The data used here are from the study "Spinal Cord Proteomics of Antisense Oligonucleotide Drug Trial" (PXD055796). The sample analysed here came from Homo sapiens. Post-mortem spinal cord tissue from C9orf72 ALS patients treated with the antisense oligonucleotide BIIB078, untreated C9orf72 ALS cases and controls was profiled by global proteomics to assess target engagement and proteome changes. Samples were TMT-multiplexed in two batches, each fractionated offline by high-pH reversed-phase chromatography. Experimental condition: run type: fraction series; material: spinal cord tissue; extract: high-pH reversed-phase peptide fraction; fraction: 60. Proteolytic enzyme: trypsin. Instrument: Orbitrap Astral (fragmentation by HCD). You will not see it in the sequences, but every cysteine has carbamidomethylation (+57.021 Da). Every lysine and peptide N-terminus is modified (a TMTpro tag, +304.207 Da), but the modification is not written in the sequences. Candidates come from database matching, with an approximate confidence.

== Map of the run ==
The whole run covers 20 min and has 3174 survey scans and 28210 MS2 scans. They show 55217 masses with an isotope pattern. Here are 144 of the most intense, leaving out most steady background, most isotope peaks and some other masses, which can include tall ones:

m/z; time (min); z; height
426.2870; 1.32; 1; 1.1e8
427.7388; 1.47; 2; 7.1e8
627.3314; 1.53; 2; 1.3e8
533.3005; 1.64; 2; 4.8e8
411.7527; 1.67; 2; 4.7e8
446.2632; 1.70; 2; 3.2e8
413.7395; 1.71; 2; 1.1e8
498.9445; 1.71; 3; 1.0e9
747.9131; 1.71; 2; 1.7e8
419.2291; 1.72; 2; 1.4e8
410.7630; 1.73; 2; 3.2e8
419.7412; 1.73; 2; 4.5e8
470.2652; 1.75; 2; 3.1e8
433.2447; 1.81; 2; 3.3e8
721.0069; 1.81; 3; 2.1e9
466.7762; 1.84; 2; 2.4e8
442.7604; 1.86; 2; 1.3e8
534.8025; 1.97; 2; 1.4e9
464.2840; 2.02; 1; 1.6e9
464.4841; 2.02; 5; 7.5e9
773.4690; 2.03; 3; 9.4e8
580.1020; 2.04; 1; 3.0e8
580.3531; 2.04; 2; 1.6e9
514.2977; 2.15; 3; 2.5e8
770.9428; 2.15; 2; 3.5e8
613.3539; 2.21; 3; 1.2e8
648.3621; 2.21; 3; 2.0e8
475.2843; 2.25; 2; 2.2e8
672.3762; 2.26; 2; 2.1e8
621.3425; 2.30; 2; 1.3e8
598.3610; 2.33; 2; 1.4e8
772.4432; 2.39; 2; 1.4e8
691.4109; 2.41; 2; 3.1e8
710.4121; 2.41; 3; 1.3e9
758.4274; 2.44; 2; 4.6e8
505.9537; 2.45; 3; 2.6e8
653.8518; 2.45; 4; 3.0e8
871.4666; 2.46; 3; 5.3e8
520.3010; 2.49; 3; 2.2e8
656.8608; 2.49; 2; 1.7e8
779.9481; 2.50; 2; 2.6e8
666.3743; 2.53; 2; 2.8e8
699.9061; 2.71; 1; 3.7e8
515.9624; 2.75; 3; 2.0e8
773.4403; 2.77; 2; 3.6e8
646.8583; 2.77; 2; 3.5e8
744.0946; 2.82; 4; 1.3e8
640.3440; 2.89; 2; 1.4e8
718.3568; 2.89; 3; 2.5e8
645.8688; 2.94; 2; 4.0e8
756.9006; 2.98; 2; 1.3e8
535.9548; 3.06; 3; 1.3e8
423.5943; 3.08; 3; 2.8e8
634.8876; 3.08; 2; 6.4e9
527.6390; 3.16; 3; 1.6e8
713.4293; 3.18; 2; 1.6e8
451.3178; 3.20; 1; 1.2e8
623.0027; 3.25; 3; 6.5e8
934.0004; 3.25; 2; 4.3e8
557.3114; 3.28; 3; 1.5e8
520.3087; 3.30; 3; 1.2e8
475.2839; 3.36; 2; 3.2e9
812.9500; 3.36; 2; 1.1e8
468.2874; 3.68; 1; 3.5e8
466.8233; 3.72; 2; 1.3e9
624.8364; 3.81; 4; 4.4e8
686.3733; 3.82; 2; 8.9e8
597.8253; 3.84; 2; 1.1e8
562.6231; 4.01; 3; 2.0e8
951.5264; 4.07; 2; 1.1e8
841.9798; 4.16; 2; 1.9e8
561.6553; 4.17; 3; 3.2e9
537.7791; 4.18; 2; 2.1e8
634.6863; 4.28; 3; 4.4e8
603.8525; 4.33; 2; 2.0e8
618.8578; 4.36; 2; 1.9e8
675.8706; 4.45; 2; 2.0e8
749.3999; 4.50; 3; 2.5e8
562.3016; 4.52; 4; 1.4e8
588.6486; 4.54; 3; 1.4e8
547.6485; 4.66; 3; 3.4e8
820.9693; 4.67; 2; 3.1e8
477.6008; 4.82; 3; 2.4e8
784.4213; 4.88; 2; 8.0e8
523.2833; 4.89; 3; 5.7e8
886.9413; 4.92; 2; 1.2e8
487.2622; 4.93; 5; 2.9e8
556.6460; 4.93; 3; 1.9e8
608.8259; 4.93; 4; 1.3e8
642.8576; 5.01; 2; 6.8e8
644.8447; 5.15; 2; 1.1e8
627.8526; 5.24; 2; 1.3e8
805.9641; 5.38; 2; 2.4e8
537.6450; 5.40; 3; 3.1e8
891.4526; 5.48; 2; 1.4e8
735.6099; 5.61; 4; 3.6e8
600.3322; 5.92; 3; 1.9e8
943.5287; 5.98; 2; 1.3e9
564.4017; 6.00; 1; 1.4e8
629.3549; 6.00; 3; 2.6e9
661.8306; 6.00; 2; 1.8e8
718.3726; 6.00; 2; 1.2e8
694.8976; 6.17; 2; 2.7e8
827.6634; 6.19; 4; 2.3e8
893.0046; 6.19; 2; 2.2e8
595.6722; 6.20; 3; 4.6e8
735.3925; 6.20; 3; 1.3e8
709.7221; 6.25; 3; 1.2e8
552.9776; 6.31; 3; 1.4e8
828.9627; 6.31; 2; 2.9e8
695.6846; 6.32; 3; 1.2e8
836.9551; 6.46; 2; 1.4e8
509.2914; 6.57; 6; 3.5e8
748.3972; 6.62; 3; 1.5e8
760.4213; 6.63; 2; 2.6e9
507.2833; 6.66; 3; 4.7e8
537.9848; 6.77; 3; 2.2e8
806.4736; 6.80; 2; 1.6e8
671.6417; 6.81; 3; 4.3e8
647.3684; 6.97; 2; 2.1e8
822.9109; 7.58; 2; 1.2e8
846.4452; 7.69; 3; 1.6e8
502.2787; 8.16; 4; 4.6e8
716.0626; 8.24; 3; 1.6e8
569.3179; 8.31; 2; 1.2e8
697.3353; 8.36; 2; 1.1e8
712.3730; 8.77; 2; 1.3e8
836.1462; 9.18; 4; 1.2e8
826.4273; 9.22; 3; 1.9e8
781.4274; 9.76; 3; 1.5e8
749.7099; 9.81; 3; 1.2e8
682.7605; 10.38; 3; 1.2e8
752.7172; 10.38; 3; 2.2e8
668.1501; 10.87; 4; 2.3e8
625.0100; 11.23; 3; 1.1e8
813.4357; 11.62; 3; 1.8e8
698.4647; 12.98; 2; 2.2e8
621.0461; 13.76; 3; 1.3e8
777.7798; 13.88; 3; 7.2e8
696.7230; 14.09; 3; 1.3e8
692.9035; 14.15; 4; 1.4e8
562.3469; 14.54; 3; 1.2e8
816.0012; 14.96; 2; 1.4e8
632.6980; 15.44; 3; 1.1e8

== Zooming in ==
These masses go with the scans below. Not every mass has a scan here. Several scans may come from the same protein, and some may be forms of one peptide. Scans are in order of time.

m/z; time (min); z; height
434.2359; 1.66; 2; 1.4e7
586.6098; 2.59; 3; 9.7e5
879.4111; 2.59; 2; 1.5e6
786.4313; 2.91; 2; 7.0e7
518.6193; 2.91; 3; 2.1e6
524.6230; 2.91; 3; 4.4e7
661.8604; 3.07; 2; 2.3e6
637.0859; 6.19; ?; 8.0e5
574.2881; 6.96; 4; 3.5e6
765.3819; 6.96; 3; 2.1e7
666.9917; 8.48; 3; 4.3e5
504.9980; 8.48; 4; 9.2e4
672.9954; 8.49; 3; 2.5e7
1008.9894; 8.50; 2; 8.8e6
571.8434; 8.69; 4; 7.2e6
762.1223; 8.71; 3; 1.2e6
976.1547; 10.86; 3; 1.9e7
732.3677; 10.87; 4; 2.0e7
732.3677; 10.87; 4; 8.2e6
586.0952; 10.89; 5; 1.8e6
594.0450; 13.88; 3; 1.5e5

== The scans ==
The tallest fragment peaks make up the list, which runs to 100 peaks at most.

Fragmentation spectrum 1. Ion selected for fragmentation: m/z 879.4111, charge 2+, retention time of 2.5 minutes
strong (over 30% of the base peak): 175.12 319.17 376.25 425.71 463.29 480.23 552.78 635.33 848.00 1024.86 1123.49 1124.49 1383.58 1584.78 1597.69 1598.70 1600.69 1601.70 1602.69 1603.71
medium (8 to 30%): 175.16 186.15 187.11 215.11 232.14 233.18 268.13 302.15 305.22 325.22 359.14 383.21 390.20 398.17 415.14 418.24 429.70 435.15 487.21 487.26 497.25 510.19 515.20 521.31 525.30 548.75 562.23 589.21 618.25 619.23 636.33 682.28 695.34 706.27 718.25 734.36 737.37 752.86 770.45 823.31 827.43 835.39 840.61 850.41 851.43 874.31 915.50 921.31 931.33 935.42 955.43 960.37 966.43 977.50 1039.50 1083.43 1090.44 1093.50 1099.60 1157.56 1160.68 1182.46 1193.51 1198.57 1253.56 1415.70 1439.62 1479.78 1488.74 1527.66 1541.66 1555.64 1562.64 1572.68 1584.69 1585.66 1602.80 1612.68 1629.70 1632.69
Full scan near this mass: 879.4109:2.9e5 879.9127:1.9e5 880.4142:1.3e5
Sequences that fit:
#1 ASGDSGAGCWSVSGR | 0.99
Labelled peaks: 175.12 -> y1; 215.11 -> y2-NH3; 232.14 -> y2; 302.15 -> y3-NH3; 305.22 -> intact tag; 319.17 -> y3; 376.25 -> b1; 418.24 -> y4; 463.29 -> b2; 487.26 -> y5-H2O; 635.33 -> b4; 850.41 -> b7; 1123.49 -> y11; 1124.49 -> y11 isotope; 1253.56 -> b10

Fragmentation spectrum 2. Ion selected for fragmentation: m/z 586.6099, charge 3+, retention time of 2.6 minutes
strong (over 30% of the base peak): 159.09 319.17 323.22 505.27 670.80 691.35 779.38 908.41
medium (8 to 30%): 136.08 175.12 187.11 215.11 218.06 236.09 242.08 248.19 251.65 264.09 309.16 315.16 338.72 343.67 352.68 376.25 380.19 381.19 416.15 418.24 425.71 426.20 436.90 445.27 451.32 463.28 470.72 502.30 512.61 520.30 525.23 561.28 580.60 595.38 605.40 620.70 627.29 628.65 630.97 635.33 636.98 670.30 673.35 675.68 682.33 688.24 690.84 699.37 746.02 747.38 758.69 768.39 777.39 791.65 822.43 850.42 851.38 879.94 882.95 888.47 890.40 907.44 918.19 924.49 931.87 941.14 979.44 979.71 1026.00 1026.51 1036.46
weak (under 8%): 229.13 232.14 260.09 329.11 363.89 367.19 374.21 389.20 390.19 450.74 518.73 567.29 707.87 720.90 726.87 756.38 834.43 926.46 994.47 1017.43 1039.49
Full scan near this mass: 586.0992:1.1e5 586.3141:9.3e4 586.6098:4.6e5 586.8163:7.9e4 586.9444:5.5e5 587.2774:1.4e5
The same neutral mass as scan 1, at another charge and at about the same time. The peaks in common include scan 1's b1, b2, b4, b7, y1, y2, y3 and y4.
Sequences that fit:
#1 ASGDSGAGCWSVSGR | 0.99
Labelled peaks: 159.09 -> Imm-W; 175.12 -> y1; 187.11 -> int. SV; 215.11 -> y2-NH3; 218.06 -> int. GC; 232.14 -> y2; 242.08 -> int. SGD-H2O; 260.09 -> int. SGD; 319.17 -> y3; 376.25 -> b1; 418.24 -> y4; 426.20 -> y7++; 445.27 -> b2-H2O; 463.28 -> b2; 502.30 -> b3-H2O; 505.27 -> y5; 518.73 -> y10++; 520.30 -> b3; 580.60 -> precursor-H2O+++; 635.33 -> b4; 691.35 -> y6; 779.38 -> b6; 850.42 -> b7; 851.38 -> y7; 890.40 -> y8-H2O; 907.44 -> b8; 908.41 -> y8; 979.44 -> y9; 1036.46 -> y10

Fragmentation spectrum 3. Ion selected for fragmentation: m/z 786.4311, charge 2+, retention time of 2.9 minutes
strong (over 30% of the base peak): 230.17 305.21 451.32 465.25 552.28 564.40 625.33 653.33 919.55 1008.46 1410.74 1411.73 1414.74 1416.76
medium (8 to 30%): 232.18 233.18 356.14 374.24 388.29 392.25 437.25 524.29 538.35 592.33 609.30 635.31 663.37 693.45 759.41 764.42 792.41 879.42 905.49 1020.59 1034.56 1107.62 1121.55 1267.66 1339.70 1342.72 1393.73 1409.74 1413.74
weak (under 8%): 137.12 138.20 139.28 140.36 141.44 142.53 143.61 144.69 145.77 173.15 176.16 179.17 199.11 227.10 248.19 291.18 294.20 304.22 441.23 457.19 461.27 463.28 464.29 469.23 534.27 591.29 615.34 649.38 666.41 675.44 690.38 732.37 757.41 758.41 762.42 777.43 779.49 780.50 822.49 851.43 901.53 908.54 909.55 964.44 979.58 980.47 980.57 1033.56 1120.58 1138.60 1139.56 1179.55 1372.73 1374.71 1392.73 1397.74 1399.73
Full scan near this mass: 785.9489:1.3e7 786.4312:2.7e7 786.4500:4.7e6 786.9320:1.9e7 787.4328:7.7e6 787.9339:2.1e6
Sequences that fit:
#1 CSTPEEIK | 0.99
Labelled peaks: 199.11 -> int. TP; 227.10 -> int. PE; 305.21 -> intact tag; 356.14 -> int. PEE; 437.25 -> a1; 451.32 -> y1; 457.19 -> int. TPEE; 465.25 -> b1; 469.23 -> int. PEEI; 524.29 -> a2; 534.27 -> b2-H2O; 552.28 -> b2; 564.40 -> y2; 625.33 -> a3; 635.31 -> b3-H2O; 653.33 -> b3; 675.44 -> y3-H2O; 693.45 -> y3; 732.37 -> b4-H2O; 777.43 -> precursor-H2O++; 822.49 -> y4; 851.43 -> a5; 879.42 -> b5; 901.53 -> y5-H2O; 919.55 -> y5; 980.47 -> a6; 1008.46 -> b6; 1020.59 -> y6; 1107.62 -> y7; 1121.55 -> b7
Further peaks fit a co-eluting peptide: SAEAELQSK (2+), giving 463.28 -> b2; 538.35 -> y2; 592.33 -> b3; 663.37 -> b4; 666.41 -> y3; 779.49 -> y4; 792.41 -> b5; 905.49 -> b6; 908.54 -> y5; 979.58 -> y6; 1033.56 -> b7; 1120.58 -> b8

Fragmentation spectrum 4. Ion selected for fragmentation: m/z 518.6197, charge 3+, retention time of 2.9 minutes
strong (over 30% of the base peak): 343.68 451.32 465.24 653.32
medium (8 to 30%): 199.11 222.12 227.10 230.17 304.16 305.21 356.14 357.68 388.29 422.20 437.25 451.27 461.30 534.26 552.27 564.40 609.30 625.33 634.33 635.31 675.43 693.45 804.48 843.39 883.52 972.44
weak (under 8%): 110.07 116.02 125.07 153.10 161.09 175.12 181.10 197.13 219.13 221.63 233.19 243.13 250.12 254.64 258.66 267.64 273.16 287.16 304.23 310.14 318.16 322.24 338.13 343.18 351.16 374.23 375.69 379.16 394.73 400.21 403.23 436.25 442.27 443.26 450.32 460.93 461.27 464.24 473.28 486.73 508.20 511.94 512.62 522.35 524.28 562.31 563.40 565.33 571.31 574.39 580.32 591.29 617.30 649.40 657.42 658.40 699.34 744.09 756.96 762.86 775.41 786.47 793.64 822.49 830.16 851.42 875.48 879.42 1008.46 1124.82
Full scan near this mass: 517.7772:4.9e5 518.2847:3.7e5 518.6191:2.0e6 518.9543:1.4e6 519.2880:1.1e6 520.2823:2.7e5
Relative to scan 3, this peptide measures about 18.01 Da lighter. Shared peaks include scan 3's b1, b2, b3, b5, y1 and y2. Shifted by that mass: scan 3's y3 to 675.43, y4 to 804.48.
Sequences that fit:
#1 CSTPEE[Dehydrated]IK | 0.85
#2 other | 0.15
Labelled peaks: 181.10 -> int. TP-H2O; 199.11 -> int. TP; 227.10 -> int. PE; 305.21 -> intact tag; 338.13 -> int. PEE[Dehydrated]; 437.25 -> a1; 442.27 -> y5-H2O++; 451.27 -> y5++; 451.32 -> y1; 465.24 -> b1; 512.62 -> precursor-H2O+++; 524.28 -> a2; 534.26 -> b2-H2O; 552.27 -> b2; 564.40 -> y2; 625.33 -> a3; 635.31 -> b3-H2O; 653.32 -> b3; 657.42 -> y3-H2O; 658.40 -> y3-NH3; 675.43 -> y3; 786.47 -> y4-H2O; 804.48 -> y4; 851.42 -> a5; 879.42 -> b5; 883.52 -> y5-H2O; 972.44 -> b6-H2O

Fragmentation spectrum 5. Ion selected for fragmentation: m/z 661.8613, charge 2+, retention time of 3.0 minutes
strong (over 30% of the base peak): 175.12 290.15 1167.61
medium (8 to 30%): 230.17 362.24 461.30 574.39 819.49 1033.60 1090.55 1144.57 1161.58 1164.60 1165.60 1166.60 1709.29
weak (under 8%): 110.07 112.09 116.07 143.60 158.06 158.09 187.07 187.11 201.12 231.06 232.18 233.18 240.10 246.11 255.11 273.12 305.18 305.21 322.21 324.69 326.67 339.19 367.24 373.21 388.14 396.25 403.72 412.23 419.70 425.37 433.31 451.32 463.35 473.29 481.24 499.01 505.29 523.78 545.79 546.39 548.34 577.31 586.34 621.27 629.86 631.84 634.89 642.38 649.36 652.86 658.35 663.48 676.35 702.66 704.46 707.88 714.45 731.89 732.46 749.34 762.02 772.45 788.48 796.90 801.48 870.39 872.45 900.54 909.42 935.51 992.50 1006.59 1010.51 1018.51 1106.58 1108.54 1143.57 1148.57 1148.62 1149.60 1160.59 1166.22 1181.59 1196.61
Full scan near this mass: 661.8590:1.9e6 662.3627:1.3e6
Sequences that fit:
#1 GVISASVDDR | 0.99
Labelled peaks: 112.09 -> Imm-R-NH3; 158.09 -> y1-NH3; 175.12 -> y1; 187.11 -> int. SV; 201.12 -> int. IS; 231.06 -> int. DD; 246.11 -> int. SAS; 273.12 -> y2-NH3; 290.15 -> y2; 305.21 -> intact tag; 362.24 -> b1; 388.14 -> y3-NH3; 433.31 -> a2; 461.30 -> b2; 546.39 -> a3; 574.39 -> b3; 652.86 -> precursor-H2O++; 704.46 -> a5; 714.45 -> b5-H2O; 732.46 -> b5; 749.34 -> y7; 801.48 -> b6-H2O; 819.49 -> b6; 900.54 -> b7-H2O; 1148.62 -> b9

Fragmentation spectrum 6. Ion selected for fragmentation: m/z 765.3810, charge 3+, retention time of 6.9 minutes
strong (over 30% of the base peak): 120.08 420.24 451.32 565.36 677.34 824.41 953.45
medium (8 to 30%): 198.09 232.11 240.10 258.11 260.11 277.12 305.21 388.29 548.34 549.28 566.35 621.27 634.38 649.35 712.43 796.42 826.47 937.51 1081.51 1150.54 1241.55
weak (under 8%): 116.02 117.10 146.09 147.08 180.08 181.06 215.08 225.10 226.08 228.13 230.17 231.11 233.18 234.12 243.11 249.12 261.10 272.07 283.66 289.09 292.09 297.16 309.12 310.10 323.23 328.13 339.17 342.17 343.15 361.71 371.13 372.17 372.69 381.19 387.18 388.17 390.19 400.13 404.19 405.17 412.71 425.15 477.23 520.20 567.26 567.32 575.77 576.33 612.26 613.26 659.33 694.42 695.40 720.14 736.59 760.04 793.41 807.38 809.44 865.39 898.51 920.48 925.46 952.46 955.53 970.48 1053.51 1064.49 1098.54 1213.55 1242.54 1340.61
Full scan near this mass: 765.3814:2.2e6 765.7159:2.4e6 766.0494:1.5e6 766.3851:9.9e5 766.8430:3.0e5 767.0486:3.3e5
Sequences that fit:
#1 DEQFEQCVQNFNK | 0.99
Labelled peaks: 120.08 -> Imm-F; 228.13 -> int. VQ; 232.11 -> int. CV-CO; 240.10 -> int. EQ-H2O; 243.11 -> int. QN; 249.12 -> int. FE-CO; 258.11 -> int. EQ; 260.11 -> int. CV; 261.10 -> int. QC-CO; 277.12 -> int. FE; 289.09 -> int. QC; 305.21 -> intact tag; 342.17 -> int. VQN; 388.17 -> int. QCV; 405.17 -> int. EQF; 420.24 -> b1; 451.32 -> y1; 548.34 -> y2-NH3; 549.28 -> b2; 565.36 -> y2; 649.35 -> a3; 659.33 -> b3-H2O; 677.34 -> b3; 694.42 -> y3-H2O; 695.40 -> y3-NH3; 712.43 -> y3; 796.42 -> a4; 807.38 -> b4-NH3; 809.44 -> y4-NH3; 824.41 -> b4; 826.47 -> y4; 925.46 -> a5; 937.51 -> y5-NH3; 953.45 -> b5; 1053.51 -> a6; 1064.49 -> b6-NH3; 1081.51 -> b6; 1340.61 -> b8

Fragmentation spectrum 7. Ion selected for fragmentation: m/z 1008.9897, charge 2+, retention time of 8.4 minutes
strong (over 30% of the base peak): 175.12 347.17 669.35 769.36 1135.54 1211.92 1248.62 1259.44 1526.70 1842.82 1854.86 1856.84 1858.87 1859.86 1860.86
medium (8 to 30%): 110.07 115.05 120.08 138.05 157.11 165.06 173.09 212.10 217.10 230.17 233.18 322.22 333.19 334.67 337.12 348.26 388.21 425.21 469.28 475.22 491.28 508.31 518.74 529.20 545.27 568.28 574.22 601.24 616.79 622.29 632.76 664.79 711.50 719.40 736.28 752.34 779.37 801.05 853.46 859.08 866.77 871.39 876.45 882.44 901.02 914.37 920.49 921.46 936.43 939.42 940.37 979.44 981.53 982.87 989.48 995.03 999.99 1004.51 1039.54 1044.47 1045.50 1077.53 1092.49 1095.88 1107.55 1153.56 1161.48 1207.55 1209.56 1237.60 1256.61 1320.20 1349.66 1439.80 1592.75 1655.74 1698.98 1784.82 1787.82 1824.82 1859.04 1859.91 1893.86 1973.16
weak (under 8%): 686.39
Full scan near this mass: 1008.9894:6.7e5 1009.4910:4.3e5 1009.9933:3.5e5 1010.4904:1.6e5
Sequences that fit:
#1 GECQAEGVLFFQGDR | 0.99
Labelled peaks: 120.08 -> Imm-F; 157.11 -> y1-H2O; 175.12 -> y1; 347.17 -> y3; 475.22 -> y4; 491.28 -> b2; 622.29 -> y5; 752.34 -> y6-NH3; 769.36 -> y6; 779.37 -> b4; 882.44 -> y7; 979.44 -> b6; 999.99 -> precursor-H2O++; 1135.54 -> b8; 1248.62 -> b9; 1526.70 -> y13; 1655.74 -> y14

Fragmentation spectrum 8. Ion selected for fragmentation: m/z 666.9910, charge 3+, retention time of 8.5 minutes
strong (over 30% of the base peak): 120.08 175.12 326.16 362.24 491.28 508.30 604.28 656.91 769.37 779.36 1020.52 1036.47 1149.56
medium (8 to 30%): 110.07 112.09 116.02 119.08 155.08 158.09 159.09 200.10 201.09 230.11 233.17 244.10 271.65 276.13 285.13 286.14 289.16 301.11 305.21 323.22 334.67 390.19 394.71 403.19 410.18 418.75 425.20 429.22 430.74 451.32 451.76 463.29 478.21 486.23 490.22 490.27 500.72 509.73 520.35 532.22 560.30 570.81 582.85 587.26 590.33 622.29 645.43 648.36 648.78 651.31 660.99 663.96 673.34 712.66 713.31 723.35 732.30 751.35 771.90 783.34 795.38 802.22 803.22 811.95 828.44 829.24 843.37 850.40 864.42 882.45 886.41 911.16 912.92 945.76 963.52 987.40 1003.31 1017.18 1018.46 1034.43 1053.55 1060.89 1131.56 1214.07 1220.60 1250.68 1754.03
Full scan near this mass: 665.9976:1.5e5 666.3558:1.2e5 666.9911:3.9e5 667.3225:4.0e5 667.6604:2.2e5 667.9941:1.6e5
Sequences that fit: unassigned

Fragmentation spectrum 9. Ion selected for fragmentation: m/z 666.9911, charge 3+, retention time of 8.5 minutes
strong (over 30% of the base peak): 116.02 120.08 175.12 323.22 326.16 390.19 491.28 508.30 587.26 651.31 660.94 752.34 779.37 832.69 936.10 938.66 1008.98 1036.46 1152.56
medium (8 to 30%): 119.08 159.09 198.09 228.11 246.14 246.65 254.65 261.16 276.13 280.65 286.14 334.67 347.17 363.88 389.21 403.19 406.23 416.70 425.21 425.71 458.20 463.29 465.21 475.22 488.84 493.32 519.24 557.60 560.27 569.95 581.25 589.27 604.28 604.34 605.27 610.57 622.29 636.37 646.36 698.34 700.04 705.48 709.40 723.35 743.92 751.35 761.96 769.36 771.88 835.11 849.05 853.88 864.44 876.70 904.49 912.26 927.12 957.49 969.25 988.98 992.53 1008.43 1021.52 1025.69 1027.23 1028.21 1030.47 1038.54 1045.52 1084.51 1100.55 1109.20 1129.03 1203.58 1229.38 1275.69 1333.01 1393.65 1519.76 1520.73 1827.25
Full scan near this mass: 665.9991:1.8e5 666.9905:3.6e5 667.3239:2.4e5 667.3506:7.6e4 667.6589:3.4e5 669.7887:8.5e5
Sequences that fit: not identified

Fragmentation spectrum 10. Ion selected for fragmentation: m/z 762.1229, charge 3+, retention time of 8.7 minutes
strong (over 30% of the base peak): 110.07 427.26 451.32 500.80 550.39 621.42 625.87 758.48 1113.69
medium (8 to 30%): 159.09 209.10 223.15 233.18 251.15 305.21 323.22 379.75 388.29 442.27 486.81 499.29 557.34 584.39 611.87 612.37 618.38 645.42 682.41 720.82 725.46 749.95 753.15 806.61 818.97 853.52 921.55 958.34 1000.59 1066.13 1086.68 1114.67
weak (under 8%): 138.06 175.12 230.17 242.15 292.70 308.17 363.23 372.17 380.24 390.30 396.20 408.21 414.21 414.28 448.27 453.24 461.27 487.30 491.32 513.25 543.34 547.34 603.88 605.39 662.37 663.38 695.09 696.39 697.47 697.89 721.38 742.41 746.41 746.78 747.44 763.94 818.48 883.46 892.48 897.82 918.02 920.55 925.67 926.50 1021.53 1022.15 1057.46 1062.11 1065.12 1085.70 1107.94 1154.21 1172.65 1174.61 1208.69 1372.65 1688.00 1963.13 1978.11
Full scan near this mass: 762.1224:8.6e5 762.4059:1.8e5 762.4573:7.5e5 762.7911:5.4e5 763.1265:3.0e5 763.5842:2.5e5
Sequences that fit:
#1 HGILQFLHIYHAVK | 0.99
Labelled peaks: 110.07 -> Imm-H; 209.10 -> int. HA; 223.15 -> int. LH-CO; 242.15 -> int. LQ; 251.15 -> int. LH; 305.21 -> intact tag; 308.17 -> int. HAV; 363.23 -> b4++; 372.17 -> int. YHA; 379.75 -> y4++; 414.21 -> int. HIY; 414.28 -> a1; 427.26 -> b5++; 442.27 -> b1; 451.32 -> y1; 461.27 -> y5++; 499.29 -> b2; 500.80 -> b6++; 550.39 -> y2; 557.34 -> b7++; 584.39 -> a3; 612.37 -> b3; 621.42 -> y3; 625.87 -> b8++; 682.41 -> b9++; 697.47 -> a4; 725.46 -> b4; 758.48 -> y4; 763.94 -> b10++; 853.52 -> b5; 921.55 -> y5; 1000.59 -> b6

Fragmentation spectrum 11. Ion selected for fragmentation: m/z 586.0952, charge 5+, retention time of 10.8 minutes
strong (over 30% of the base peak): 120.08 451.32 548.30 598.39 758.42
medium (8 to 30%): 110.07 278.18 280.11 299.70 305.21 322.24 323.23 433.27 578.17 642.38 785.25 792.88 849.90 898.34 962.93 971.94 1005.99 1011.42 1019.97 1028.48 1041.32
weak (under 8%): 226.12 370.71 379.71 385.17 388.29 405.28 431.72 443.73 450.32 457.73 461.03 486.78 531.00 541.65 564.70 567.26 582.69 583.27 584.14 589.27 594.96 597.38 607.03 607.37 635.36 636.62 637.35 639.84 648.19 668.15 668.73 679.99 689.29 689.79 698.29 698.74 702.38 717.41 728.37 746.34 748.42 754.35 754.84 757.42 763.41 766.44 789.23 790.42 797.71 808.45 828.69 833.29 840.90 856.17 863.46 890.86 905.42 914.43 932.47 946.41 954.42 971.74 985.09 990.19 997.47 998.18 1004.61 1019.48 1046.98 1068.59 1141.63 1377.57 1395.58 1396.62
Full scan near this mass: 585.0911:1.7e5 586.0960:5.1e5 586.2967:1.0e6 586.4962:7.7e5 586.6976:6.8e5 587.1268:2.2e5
Sequences that fit:
#1 QDPGTELLHCENEDLICFK | 0.99
Labelled peaks: 110.07 -> Imm-H; 120.08 -> Imm-F; 299.70 -> y2++; 305.21 -> intact tag; 379.71 -> y3++; 385.17 -> int. PGTE; 405.28 -> a1; 433.27 -> b1; 451.32 -> y1; 548.30 -> b2; 582.69 -> precursor-NH3^5; 598.39 -> y2; 639.84 -> b9-NH3++; 702.38 -> b4; 728.37 -> b10++; 758.42 -> y3; 792.88 -> b11++; 840.90 -> b12-H2O++; 849.90 -> b12++; 905.42 -> b13-H2O++; 914.43 -> b13++; 932.47 -> b6; 962.93 -> b14-H2O++; 971.94 -> b14++; 1019.48 -> b15-H2O++; 1019.97 -> b15-NH3++; 1028.48 -> b15++

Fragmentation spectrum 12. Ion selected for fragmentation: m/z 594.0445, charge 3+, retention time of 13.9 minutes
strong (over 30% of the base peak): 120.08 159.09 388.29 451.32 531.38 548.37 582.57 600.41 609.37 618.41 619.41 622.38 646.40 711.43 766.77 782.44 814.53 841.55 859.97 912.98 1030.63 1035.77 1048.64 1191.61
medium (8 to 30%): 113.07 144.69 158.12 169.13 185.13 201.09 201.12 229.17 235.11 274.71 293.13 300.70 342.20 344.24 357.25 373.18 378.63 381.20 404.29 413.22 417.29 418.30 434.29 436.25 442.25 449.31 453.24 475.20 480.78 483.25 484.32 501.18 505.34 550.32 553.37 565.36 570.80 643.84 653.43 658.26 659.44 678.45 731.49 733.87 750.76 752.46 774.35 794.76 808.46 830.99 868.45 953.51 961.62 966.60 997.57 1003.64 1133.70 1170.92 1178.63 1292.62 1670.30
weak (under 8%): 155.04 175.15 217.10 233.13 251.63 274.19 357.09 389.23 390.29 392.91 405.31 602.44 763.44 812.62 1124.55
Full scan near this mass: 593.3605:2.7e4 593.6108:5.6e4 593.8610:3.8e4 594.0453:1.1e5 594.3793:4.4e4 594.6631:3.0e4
Sequences that fit:
#1 LLSPVFSIAPK | 0.99
Labelled peaks: 120.08 -> Imm-F; 418.30 -> b1; 434.29 -> y1-NH3; 451.32 -> y1; 531.38 -> b2; 548.37 -> y2; 600.41 -> b3-H2O; 618.41 -> b3; 619.41 -> y3; 814.53 -> b5; 961.62 -> b6; 966.60 -> y6; 1030.63 -> b7-H2O; 1048.64 -> b7

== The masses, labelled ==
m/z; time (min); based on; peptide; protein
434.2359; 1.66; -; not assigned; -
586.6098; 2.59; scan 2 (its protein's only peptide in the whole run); ASGDSGAGCWSVSGR; TPP1 (rests on one peptide)
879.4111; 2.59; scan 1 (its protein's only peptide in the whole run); ASGDSGAGCWSVSGR; TPP1 (rests on one peptide)
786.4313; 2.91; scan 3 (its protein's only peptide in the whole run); CSTPEEIK; DSTN (rests on one peptide)
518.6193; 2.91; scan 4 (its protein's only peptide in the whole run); CSTPEE[Dehydrated]IK; DSTN (rests on one peptide)
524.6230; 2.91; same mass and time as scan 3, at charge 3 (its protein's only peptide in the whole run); CSTPEEIK; DSTN (rests on one peptide)
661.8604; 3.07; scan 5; GVISASVDDR; GCLC
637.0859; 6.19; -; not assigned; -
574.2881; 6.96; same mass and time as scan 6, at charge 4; DEQFEQCVQNFNK; BIN1
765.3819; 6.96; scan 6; DEQFEQCVQNFNK; BIN1
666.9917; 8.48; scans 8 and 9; not assigned; -
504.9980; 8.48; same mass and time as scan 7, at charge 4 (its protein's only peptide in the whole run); GECQAEGVLFFQGDR; HPX (rests on one peptide)
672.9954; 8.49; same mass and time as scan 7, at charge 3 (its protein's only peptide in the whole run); GECQAEGVLFFQGDR; HPX (rests on one peptide)
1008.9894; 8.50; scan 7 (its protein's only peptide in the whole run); GECQAEGVLFFQGDR; HPX (rests on one peptide)
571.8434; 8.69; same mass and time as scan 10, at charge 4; HGILQFLHIYHAVK; GCLC
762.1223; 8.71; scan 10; HGILQFLHIYHAVK; GCLC
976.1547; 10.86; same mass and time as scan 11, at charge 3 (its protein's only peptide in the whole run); QDPGTELLHCENEDLICFK; HINT3 (rests on one peptide)
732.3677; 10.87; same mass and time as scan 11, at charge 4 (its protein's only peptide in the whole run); QDPGTELLHCENEDLICFK; HINT3 (rests on one peptide)
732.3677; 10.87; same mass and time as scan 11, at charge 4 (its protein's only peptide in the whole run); QDPGTELLHCENEDLICFK; HINT3 (rests on one peptide)
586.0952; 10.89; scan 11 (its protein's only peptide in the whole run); QDPGTELLHCENEDLICFK; HINT3 (rests on one peptide)
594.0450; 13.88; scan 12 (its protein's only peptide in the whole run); LLSPVFSIAPK; MDGA2 (rests on one peptide)

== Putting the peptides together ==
- Scans 5 and 10: 2 peptides of Glutamate--cysteine ligase catalytic subunit (GCLC, P48506). These scans cover residues 25-38 and 298-307 of its 637 residues.